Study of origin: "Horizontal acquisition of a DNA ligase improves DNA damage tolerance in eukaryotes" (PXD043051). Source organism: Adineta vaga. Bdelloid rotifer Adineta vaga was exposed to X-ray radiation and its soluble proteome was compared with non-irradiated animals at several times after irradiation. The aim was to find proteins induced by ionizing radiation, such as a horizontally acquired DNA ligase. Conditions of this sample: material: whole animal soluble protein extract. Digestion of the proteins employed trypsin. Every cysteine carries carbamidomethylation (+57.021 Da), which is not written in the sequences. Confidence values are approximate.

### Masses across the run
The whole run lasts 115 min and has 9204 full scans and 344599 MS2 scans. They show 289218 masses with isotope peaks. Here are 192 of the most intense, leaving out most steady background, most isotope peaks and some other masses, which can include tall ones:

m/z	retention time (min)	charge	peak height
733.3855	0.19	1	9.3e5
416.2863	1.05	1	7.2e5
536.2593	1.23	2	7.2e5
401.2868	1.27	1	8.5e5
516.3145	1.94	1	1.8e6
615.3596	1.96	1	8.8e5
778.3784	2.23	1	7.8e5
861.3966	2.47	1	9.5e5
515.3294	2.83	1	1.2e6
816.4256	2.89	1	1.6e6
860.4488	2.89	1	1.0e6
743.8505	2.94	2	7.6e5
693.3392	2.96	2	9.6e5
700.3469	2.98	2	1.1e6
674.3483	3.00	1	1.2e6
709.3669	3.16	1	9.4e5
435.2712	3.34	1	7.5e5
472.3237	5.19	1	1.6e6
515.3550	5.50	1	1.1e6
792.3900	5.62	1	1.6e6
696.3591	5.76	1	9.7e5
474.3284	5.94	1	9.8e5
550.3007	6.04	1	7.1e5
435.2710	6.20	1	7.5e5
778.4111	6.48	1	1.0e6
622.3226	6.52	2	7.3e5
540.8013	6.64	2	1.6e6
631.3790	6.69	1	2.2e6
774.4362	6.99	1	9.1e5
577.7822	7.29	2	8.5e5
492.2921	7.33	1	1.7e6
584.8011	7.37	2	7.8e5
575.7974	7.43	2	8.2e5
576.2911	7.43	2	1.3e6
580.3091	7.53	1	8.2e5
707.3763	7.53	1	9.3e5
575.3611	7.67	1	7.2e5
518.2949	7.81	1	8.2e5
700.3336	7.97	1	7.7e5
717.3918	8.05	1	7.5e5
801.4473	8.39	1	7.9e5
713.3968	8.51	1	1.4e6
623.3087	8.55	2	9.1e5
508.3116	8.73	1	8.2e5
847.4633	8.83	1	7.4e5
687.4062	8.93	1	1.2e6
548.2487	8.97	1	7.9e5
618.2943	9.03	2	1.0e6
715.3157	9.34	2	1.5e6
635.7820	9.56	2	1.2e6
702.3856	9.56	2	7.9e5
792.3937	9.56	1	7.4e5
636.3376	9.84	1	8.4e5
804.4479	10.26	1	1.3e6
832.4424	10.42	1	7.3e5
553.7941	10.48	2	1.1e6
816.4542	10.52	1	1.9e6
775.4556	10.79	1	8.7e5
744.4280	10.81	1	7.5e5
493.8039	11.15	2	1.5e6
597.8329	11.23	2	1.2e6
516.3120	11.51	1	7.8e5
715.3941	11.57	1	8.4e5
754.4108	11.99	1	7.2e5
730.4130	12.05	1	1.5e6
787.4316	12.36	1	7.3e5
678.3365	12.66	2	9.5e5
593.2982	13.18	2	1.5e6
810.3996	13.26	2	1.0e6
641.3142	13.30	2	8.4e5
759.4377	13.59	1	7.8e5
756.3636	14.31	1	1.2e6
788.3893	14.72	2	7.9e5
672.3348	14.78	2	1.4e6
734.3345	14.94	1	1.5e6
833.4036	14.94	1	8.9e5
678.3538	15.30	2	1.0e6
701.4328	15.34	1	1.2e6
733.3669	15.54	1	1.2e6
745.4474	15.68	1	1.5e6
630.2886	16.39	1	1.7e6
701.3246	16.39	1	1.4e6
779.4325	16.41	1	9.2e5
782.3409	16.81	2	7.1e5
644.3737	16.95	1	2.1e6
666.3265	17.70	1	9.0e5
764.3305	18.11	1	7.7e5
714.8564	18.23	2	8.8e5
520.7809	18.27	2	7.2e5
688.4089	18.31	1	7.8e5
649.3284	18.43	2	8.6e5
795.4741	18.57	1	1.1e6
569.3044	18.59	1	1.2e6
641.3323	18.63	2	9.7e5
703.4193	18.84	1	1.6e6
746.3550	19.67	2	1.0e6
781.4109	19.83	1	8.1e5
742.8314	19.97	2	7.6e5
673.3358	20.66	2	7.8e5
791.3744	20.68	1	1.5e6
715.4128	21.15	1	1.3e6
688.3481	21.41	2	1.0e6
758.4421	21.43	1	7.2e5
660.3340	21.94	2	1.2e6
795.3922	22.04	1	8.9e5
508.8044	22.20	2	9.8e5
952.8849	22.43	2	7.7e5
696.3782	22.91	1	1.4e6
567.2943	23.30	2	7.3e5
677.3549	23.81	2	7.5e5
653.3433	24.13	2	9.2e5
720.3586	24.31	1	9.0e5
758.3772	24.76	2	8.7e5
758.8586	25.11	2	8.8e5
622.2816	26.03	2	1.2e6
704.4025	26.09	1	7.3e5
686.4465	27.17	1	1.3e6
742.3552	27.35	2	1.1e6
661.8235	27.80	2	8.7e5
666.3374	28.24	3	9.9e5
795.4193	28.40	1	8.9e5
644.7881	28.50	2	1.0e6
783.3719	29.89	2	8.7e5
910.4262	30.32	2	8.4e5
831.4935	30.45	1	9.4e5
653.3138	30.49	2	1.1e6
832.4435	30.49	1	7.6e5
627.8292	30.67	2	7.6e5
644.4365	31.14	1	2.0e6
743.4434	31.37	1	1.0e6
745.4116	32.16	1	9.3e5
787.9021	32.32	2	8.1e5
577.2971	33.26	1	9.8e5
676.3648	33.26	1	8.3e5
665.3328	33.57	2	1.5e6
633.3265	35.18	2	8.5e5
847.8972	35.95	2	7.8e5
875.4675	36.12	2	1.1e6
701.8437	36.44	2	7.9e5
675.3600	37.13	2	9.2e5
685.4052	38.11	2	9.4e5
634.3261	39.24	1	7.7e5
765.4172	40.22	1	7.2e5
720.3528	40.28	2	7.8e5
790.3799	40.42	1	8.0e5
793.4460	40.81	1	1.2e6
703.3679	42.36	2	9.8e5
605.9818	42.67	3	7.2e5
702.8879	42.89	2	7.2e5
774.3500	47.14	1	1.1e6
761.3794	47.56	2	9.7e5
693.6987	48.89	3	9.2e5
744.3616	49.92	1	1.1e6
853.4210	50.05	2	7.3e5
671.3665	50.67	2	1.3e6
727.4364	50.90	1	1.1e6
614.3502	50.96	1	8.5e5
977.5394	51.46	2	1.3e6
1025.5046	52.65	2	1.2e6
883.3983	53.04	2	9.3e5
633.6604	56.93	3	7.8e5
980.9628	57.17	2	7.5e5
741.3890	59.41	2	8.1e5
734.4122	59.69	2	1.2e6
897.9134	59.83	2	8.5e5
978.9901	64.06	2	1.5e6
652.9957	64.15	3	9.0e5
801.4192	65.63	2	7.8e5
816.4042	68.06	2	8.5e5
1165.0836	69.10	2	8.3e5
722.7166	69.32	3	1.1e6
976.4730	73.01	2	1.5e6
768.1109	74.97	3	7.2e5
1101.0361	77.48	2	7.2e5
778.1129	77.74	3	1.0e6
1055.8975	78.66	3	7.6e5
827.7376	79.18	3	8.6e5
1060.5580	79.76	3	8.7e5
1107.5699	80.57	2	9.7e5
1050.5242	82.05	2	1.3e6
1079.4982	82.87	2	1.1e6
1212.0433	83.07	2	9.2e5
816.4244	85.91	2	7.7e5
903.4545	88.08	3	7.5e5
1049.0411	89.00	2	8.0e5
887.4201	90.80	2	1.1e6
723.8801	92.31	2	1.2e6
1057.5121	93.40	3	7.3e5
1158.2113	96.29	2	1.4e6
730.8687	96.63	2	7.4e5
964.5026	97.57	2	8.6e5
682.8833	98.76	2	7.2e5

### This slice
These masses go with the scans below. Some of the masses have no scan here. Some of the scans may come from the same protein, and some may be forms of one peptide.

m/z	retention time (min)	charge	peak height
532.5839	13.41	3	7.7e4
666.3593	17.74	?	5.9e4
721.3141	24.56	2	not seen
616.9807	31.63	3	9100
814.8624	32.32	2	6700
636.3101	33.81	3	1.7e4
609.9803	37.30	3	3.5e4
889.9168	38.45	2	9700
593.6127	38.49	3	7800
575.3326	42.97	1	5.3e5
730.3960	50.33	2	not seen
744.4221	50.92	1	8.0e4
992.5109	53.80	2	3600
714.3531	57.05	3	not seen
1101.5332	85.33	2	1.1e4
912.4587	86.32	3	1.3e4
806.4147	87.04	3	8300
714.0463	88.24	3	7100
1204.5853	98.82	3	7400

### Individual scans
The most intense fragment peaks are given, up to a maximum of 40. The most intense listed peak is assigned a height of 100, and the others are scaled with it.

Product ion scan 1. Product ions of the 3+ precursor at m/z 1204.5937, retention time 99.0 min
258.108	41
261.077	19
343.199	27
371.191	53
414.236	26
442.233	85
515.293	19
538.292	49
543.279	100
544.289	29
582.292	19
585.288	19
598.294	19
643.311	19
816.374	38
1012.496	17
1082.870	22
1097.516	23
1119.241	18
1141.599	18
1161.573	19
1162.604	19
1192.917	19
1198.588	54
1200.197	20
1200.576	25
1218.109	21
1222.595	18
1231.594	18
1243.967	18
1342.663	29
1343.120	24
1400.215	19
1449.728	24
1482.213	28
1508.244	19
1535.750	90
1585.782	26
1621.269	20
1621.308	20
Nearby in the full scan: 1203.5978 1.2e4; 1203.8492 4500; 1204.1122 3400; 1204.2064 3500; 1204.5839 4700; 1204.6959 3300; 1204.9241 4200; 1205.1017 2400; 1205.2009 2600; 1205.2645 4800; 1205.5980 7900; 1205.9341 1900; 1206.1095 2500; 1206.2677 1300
Fragment annotation:
mz,ion
538.292,y_4
1161.573,y_19²⁺
1218.109,y_20²⁺
1585.782,y_27²⁺
1621.308,y_28²⁺
258.108,b_3
371.191,b_4
442.233,b_5
543.279,b_6
816.374,b_9
1343.120,b_25²⁺
582.292,b_7-H2O
1012.496,b_11-H2O
343.199,a_4
414.236,a_5
1198.588,p-H2O³⁺
Assignment: GAEIATGDTLTFLDAHIECSPGWLEYLLYEVK
P(correct): 90%

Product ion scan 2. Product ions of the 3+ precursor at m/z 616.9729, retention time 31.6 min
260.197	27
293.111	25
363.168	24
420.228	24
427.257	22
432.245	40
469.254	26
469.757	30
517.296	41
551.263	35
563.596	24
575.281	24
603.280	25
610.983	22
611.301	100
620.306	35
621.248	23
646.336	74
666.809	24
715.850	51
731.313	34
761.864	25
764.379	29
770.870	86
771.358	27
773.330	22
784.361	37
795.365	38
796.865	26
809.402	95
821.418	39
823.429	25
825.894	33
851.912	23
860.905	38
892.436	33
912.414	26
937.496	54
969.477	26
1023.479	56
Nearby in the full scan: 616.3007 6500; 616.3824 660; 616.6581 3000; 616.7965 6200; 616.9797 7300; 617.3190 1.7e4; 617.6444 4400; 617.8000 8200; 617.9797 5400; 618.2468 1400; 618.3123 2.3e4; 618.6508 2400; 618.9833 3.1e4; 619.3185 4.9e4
Fragment annotation:
mz,ion
260.197,y_2
517.296,y_4
646.336,y_5
809.402,y_6
937.496,y_7
469.254,y_7²⁺
860.905,y_13²⁺
420.228,b_3
620.306,b_5
912.414,b_7
666.809,b_10²⁺
795.365,b_12²⁺
851.912,b_13²⁺
770.870,y_12-NH3²⁺
603.280,b_5-NH3
1023.479,b_8-NH3
611.301,p-NH3³⁺
293.111,int. EY
363.168,int. YQA
469.757,y_7²⁺+i
Assignment: KYQAEYEKYEQELK
P(correct): 75%

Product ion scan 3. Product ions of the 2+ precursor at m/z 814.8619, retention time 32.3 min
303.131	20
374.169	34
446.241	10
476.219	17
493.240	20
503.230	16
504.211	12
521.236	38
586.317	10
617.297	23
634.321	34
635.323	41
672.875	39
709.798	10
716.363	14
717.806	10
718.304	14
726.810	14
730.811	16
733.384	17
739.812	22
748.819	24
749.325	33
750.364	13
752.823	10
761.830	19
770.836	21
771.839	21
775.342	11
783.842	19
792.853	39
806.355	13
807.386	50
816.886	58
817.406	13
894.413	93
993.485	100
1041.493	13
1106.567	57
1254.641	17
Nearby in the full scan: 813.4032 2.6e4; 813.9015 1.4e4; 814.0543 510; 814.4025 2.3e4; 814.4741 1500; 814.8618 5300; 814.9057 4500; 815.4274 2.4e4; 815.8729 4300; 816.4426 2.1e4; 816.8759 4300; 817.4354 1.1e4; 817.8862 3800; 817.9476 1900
Fragment annotation: no assignments
Assignment: unassigned

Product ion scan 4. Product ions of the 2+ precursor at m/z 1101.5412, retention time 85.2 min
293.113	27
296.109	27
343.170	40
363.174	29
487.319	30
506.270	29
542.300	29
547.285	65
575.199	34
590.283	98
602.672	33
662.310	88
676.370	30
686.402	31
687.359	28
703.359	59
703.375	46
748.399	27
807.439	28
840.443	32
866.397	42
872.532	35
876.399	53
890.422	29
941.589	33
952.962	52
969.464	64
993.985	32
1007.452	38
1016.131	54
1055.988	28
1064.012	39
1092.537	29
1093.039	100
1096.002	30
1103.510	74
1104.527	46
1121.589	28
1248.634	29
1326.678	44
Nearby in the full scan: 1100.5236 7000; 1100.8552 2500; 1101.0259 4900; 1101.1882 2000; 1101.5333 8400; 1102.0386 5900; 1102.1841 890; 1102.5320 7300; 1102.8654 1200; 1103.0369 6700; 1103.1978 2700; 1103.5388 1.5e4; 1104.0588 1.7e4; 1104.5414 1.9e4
Fragment annotation:
mz,ion
547.285,y_5
662.310,y_6
876.399,y_8
1007.452,y_9
952.962,y_16²⁺
590.283,b_5
703.359,b_6
969.464,b_8
1326.678,b_11
1103.510,y_10-NH3
1092.537,p-H2O²⁺
1093.039,p-NH3²⁺
293.113,int. EY
Assignment: SPIEYIHEIIMVDDASVDR
P(correct): 90%

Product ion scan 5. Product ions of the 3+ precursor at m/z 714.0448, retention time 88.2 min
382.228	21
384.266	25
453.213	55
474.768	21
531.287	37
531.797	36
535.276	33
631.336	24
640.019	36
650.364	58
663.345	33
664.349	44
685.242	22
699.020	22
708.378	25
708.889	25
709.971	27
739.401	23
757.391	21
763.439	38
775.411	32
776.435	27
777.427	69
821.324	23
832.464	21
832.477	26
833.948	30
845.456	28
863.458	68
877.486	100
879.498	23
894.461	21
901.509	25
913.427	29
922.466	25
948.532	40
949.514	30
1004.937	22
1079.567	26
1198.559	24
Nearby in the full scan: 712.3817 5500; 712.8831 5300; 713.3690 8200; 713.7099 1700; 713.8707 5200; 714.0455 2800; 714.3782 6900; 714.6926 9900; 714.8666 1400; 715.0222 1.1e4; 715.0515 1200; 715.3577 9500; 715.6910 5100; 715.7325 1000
Fragment annotation:
mz,ion
650.364,y_5
763.439,y_6
382.228,y_6²⁺
877.486,y_8
948.532,y_9
474.768,y_9²⁺
1079.567,y_10
739.401,y_14²⁺
453.213,b_4
663.345,b_6
776.435,b_7
863.458,b_8
531.287,b_10²⁺
845.456,b_8-H2O
708.378,p-NH3³⁺
Assignment: DHSLPLLSPTMAGGLFTINR
P(correct): 90%

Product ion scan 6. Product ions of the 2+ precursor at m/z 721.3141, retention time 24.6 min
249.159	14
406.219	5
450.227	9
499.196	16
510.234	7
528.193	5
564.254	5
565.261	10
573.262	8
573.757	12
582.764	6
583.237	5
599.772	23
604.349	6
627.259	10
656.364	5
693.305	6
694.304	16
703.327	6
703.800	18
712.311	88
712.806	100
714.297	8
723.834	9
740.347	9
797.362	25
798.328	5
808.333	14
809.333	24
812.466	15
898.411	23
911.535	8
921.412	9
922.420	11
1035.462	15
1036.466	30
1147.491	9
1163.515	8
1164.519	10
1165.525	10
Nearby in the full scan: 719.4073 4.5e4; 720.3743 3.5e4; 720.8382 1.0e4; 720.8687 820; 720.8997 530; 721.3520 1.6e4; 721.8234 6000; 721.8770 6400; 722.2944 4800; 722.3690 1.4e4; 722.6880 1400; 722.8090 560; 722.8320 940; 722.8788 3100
Fragment annotation:
mz,ion
627.259,y_4
740.347,y_5
797.362,y_6
898.411,y_7
1035.462,y_8
599.772,y_9²⁺
712.311,p-H2O²⁺
712.806,p-NH3²⁺
Assignment: QDYHTGIECYR
P(correct): 99%

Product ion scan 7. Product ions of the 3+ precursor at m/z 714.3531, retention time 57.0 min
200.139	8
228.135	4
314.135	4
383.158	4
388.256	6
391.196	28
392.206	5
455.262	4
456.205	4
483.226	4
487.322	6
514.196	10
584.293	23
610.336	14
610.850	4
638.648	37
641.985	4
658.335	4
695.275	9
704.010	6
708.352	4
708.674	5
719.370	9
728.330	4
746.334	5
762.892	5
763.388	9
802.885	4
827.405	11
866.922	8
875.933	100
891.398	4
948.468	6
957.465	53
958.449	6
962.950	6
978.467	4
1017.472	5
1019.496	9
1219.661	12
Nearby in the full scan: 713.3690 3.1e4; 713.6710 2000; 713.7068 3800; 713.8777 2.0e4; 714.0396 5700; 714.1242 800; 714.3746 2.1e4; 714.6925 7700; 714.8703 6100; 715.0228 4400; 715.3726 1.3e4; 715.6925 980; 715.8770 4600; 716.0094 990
Fragment annotation:
mz,ion
388.256,y_4
487.322,y_5
1219.661,y_11
610.336,y_11²⁺
719.370,y_13²⁺
762.892,y_14²⁺
827.405,y_15²⁺
875.933,y_16²⁺
584.293,y_16³⁺
957.465,y_17²⁺
638.648,y_17³⁺
228.135,b_2
391.196,b_3
866.922,y_16-H2O²⁺
948.468,y_17-H2O²⁺
200.139,a_2
708.352,p-H2O³⁺
708.674,p-NH3³⁺
314.135,int. PES
763.388,y_14²⁺+i
Assignment: NIYPESSMPVDFHHVGALK
P(correct): 90%

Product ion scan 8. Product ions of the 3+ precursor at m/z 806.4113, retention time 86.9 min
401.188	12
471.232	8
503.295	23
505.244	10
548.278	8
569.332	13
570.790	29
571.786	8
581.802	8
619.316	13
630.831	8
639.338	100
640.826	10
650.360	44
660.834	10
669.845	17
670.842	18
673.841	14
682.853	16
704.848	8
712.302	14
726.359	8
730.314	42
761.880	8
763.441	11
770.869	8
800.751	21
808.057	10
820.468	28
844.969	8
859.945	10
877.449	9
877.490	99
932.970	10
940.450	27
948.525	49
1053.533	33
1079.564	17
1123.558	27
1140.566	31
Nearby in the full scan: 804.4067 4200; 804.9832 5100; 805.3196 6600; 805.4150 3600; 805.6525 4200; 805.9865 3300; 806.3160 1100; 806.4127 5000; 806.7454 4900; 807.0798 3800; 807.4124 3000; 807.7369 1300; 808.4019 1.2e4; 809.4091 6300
Compared with scan 5, the neutral mass is about 277.10 Da heavier. Shared peaks include that scan's y_5, y_6, y_8, y_9 and y_10. Shifted by that mass, divided by the ion's charge: scan 5's b_4 to 730.314 (b_6 here), b_6 to 940.450 (b_8 here), b_7 to 1053.533 (b_9 here), b_8 to 1140.566 (b_10 here), b_10²⁺ to 669.845 (b_12²⁺ here).
Fragment annotation:
mz,ion
503.295,y_4
650.360,y_5
763.441,y_6
820.468,y_7
877.490,y_8
948.525,y_9
1079.564,y_10
639.338,y_12²⁺
682.853,y_13²⁺
730.314,b_6
940.450,b_8
1053.533,b_9
1140.566,b_10
570.790,b_10²⁺
619.316,b_11²⁺
669.845,b_12²⁺
770.869,b_14²⁺
581.802,y_11-H2O²⁺
630.831,y_12-NH3²⁺
673.841,y_13-H2O²⁺
712.302,b_6-H2O
660.834,b_12-H2O²⁺
726.359,b_13-H2O²⁺
761.880,b_14-H2O²⁺
401.188,int. PTMA
Assignment: NYDHSLPLLSPTMAGGLFTINR
P(correct): 99%

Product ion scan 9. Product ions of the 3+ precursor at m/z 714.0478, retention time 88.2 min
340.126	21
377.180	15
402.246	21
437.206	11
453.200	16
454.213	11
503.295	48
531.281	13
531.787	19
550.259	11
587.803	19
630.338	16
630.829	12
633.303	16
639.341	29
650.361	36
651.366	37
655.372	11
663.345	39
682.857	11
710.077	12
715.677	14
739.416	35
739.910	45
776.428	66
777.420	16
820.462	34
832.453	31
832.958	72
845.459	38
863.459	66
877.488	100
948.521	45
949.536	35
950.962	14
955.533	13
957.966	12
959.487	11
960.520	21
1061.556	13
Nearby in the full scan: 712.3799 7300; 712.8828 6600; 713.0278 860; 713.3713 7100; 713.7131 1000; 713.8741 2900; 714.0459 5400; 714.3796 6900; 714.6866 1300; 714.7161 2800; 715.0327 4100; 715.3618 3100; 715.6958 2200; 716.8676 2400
The same precursor as scan 5 and at about the same time. The peaks in common include scan 5's b_6, b_7, b_8, b_10²⁺, y_5, y_8 and y_9.
Fragment annotation:
mz,ion
402.246,y_3
503.295,y_4
650.361,y_5
820.462,y_7
877.488,y_8
948.521,y_9
639.341,y_12²⁺
682.857,y_13²⁺
340.126,b_3
453.200,b_4
550.259,b_5
663.345,b_6
776.428,b_7
863.459,b_8
960.520,b_9
1061.556,b_10
531.281,b_10²⁺
630.338,y_12-H2O²⁺
630.829,y_12-NH3²⁺
845.459,b_8-H2O
587.803,b_11-H2O²⁺
Assignment: DHSLPLLSPTMAGGLFTINR
P(correct): 99%

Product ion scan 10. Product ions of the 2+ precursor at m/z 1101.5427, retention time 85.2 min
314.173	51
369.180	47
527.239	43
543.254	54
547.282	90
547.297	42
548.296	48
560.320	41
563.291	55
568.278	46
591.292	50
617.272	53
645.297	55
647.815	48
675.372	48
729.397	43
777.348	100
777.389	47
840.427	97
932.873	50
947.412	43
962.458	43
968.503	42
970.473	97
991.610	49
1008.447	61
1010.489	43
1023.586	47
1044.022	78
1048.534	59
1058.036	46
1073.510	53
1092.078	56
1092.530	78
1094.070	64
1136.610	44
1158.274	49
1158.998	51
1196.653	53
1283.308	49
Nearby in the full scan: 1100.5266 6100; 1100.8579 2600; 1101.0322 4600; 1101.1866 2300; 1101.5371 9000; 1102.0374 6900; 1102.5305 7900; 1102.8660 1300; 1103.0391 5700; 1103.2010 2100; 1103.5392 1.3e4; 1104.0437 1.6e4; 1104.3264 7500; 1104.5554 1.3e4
Fragment annotation:
mz,ion
547.282,y_5
777.348,y_7
1058.036,y_18²⁺
840.427,b_7
1092.530,p-H2O²⁺
Assignment: SPIEYIHEIIMVDDASVDR
P(correct): 50%
Next best: TAITETDKM[Oxidation]NFRTQMVNGK selected as M+1 - 15%

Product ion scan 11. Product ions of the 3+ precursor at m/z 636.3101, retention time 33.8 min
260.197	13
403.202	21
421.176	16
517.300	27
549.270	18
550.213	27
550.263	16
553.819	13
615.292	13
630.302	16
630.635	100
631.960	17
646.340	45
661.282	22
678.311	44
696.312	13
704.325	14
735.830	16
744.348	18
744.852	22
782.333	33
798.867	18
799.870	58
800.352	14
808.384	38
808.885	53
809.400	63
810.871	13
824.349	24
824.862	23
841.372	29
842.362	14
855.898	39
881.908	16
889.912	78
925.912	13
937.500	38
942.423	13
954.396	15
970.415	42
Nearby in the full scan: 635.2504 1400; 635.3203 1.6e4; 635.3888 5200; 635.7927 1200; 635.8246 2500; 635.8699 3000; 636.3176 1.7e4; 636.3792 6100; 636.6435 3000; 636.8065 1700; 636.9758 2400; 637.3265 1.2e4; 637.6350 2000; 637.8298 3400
Fragment annotation:
mz,ion
260.197,y_2
517.300,y_4
646.340,y_5
809.400,y_6
937.500,y_7
744.348,y_11²⁺
808.384,y_12²⁺
889.912,y_13²⁺
549.270,b_4
678.311,b_5
841.372,b_6
970.415,b_7
735.830,y_11-NH3²⁺
799.870,y_12-NH3²⁺
403.202,b_3-NH3
661.282,b_5-NH3
942.423,a_7
630.302,p-H2O³⁺
630.635,p-NH3³⁺
550.213,int. YQEE
744.852,y_11²⁺+i
808.885,y_12²⁺+i
Assignment: KYQEEYEKYEQELK
P(correct): 99%

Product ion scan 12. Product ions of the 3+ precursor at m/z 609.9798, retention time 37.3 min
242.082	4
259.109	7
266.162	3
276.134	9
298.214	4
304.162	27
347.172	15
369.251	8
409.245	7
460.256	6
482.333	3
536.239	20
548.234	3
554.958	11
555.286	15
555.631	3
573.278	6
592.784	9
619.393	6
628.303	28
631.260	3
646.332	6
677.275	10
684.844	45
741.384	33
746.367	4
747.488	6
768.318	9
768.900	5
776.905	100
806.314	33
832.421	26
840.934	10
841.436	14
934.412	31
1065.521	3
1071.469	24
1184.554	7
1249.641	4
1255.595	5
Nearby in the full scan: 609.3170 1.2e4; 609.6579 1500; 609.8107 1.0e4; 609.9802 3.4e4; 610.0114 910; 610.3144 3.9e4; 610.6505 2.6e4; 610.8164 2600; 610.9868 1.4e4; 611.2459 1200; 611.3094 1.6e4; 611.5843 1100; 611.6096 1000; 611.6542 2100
Fragment annotation: no assignments
Assignment: unidentified

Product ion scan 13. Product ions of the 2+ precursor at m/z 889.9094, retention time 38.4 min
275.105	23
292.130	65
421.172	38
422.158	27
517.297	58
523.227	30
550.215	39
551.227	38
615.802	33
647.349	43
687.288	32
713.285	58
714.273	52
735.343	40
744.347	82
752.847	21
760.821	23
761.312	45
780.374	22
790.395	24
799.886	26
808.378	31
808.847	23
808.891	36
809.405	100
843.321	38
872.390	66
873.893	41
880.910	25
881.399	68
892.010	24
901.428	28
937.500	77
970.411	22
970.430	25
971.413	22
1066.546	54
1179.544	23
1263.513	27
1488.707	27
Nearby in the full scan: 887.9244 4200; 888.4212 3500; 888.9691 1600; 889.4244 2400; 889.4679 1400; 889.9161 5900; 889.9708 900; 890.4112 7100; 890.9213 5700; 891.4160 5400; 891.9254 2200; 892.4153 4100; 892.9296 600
Compared with scan 11, the neutral mass is about 128.10 Da lighter. Shared peaks include that scan's y_4, y_6, y_7, y_11²⁺ and y_12²⁺. Shifted by that mass: scan 11's b_4 to 421.172 (b_3 here), b_5 to 550.215 (b_4 here), b_6 to 713.285 (b_5 here).
Fragment annotation:
mz,ion
517.297,y_4
809.405,y_6
937.500,y_7
1066.546,y_8
744.347,y_11²⁺
808.378,y_12²⁺
292.130,b_2
421.172,b_3
550.215,b_4
713.285,b_5
970.411,b_7
735.343,y_11-H2O²⁺
275.105,b_2-NH3
687.288,b_10-NH3²⁺
880.910,p-H2O²⁺
881.399,p-NH3²⁺
422.158,int. EEY
971.413,b_7+i
Assignment: YQEEYEKYEQELK
P(correct): 99%

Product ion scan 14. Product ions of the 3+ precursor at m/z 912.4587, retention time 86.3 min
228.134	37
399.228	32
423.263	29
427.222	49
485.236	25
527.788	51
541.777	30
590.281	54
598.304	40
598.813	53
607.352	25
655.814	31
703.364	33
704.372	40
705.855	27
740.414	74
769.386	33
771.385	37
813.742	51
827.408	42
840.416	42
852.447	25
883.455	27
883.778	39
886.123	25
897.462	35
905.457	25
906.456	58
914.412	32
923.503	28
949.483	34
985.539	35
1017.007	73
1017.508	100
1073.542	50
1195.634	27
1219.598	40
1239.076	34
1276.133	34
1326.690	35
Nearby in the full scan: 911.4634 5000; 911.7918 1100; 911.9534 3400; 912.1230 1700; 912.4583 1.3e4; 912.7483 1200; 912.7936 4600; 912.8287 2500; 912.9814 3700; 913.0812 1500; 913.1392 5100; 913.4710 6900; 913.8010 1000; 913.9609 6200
Against scan 4, this peptide measures about 533.29 Da heavier. Shared peaks include scan 4's b_5, b_6 and b_11. Shifted by that mass, divided by the ion's charge: scan 4's y_16²⁺ to 1219.598 (y_20²⁺ here).
Fragment annotation:
mz,ion
423.263,y_3
598.304,y_10²⁺
655.814,y_11²⁺
827.408,y_14²⁺
1017.007,y_17²⁺
1073.542,y_18²⁺
1219.598,y_20²⁺
1276.133,y_21²⁺
427.222,b_4
590.281,b_5
703.364,b_6
840.416,b_7
485.236,b_8²⁺
541.777,b_9²⁺
1195.634,b_10
1326.690,b_11
704.372,b_12-H2O²⁺
906.456,p-H2O³⁺
1017.508,y_17²⁺+i
Assignment: SPIEYIHEIIMVDDASVDREYLK
P(correct): 98%

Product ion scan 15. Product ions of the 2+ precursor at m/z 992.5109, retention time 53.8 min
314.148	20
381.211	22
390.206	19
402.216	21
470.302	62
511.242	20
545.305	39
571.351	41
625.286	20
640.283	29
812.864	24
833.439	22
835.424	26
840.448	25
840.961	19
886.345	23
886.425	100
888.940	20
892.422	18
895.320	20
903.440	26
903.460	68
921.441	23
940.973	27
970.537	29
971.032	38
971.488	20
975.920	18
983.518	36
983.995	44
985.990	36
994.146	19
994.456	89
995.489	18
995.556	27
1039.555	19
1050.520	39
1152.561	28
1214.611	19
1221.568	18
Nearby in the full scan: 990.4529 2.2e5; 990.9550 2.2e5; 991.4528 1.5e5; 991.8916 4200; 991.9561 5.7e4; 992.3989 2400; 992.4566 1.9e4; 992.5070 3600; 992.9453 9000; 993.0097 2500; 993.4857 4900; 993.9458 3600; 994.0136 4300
Fragment annotation:
mz,ion
545.305,y_4
903.460,y_7
1050.520,y_8
886.425,y_14²⁺
470.302,b_4
571.351,b_5
833.439,b_7
625.286,y_10-NH3²⁺
983.518,p-H2O²⁺
983.995,p-NH3²⁺
Assignment: VLKETFDTFEQTQLER
P(correct): 90%

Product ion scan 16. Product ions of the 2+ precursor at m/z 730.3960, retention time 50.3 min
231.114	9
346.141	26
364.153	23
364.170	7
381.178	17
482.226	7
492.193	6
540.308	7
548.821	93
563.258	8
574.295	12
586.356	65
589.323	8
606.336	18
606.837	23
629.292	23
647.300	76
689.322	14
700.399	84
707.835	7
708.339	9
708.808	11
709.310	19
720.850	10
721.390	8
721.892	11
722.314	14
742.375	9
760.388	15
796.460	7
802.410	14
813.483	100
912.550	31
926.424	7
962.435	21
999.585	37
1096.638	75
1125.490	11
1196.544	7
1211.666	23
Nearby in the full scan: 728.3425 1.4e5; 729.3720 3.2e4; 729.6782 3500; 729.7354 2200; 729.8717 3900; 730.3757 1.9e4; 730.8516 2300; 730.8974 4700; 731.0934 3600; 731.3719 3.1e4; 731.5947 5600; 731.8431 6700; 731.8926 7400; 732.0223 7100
Fragment annotation:
mz,ion
586.356,y_5
700.399,y_6
813.483,y_7
912.550,y_8
999.585,y_9
1096.638,y_10
548.821,y_10²⁺
1211.666,y_11
606.336,y_11²⁺
364.153,b_3
647.300,b_6
760.388,b_7
796.460,y_7-NH3
540.308,y_10-NH3²⁺
231.114,b_2-H2O
346.141,b_3-H2O
629.292,b_6-H2O
742.375,b_7-H2O
721.390,p-H2O²⁺
606.837,y_11²⁺+i
721.892,p-H2O²⁺+i
Assignment: FTDPSVINPQLTK
P(correct): 99%

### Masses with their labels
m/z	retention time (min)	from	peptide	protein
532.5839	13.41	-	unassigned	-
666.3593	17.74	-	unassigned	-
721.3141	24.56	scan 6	QDYHTGIECYR	Uncharacterized protein (A0A819T7G7)
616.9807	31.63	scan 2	KYQAEYEKYEQELK (uncertain)	-
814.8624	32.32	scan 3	unassigned	-
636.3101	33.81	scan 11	KYQEEYEKYEQELK	L-type lectin-like domain-containing protein (A0A815ZXV2)
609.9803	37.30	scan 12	unassigned	-
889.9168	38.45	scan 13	YQEEYEKYEQELK	L-type lectin-like domain-containing protein (A0A815ZXV2)
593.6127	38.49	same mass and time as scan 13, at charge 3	YQEEYEKYEQELK	L-type lectin-like domain-containing protein (A0A815ZXV2)
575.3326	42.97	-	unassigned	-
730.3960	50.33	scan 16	FTDPSVINPQLTK	L-type lectin-like domain-containing protein (A0A815ZXV2)
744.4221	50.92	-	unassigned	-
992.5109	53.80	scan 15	VLKETFDTFEQTQLER	Uncharacterized protein (A0A819T7G7)
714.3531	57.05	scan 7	NIYPESSMPVDFHHVGALK	Rab-GAP TBC domain-containing protein (A0A813WAL8)
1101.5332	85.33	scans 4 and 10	SPIEYIHEIIMVDDASVDR	a variant or close relative of Rab-GAP TBC domain-containing protein (A0A813WAL8)
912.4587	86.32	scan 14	SPIEYIHEIIMVDDASVDREYLK	a variant or close relative of Rab-GAP TBC domain-containing protein (A0A813WAL8)
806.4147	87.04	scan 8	NYDHSLPLLSPTMAGGLFTINR	Rab-GAP TBC domain-containing protein (A0A813WAL8)
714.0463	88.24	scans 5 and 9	DHSLPLLSPTMAGGLFTINR	Rab-GAP TBC domain-containing protein (A0A813WAL8)
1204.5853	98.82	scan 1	GAEIATGDTLTFLDAHIECSPGWLEYLLYEVK	Rab-GAP TBC domain-containing protein (A0A813WAL8)

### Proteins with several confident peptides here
- Scans 1, 4, 5, 7, 8, 9 and 14: 6 peptides of Rab-GAP TBC domain-containing protein (VCS650_LOCUS6740, A0A813WAL8, Adineta steineri) or of its close relatives. Scan 10 may belong here too.
- Scans 6 and 15: 2 peptides of Uncharacterized protein (IZO911_LOCUS361, A0A819T7G7, Adineta steineri). These scans cover residues 119-134 and 458-468 of its 670 residues.
- Scans 11, 13 and 16: 3 peptides of L-type lectin-like domain-containing protein (XAT740_LOCUS46240, A0A815ZXV2, Adineta ricciae). These scans cover residues 21-33 and 275-288 of its 509 residues.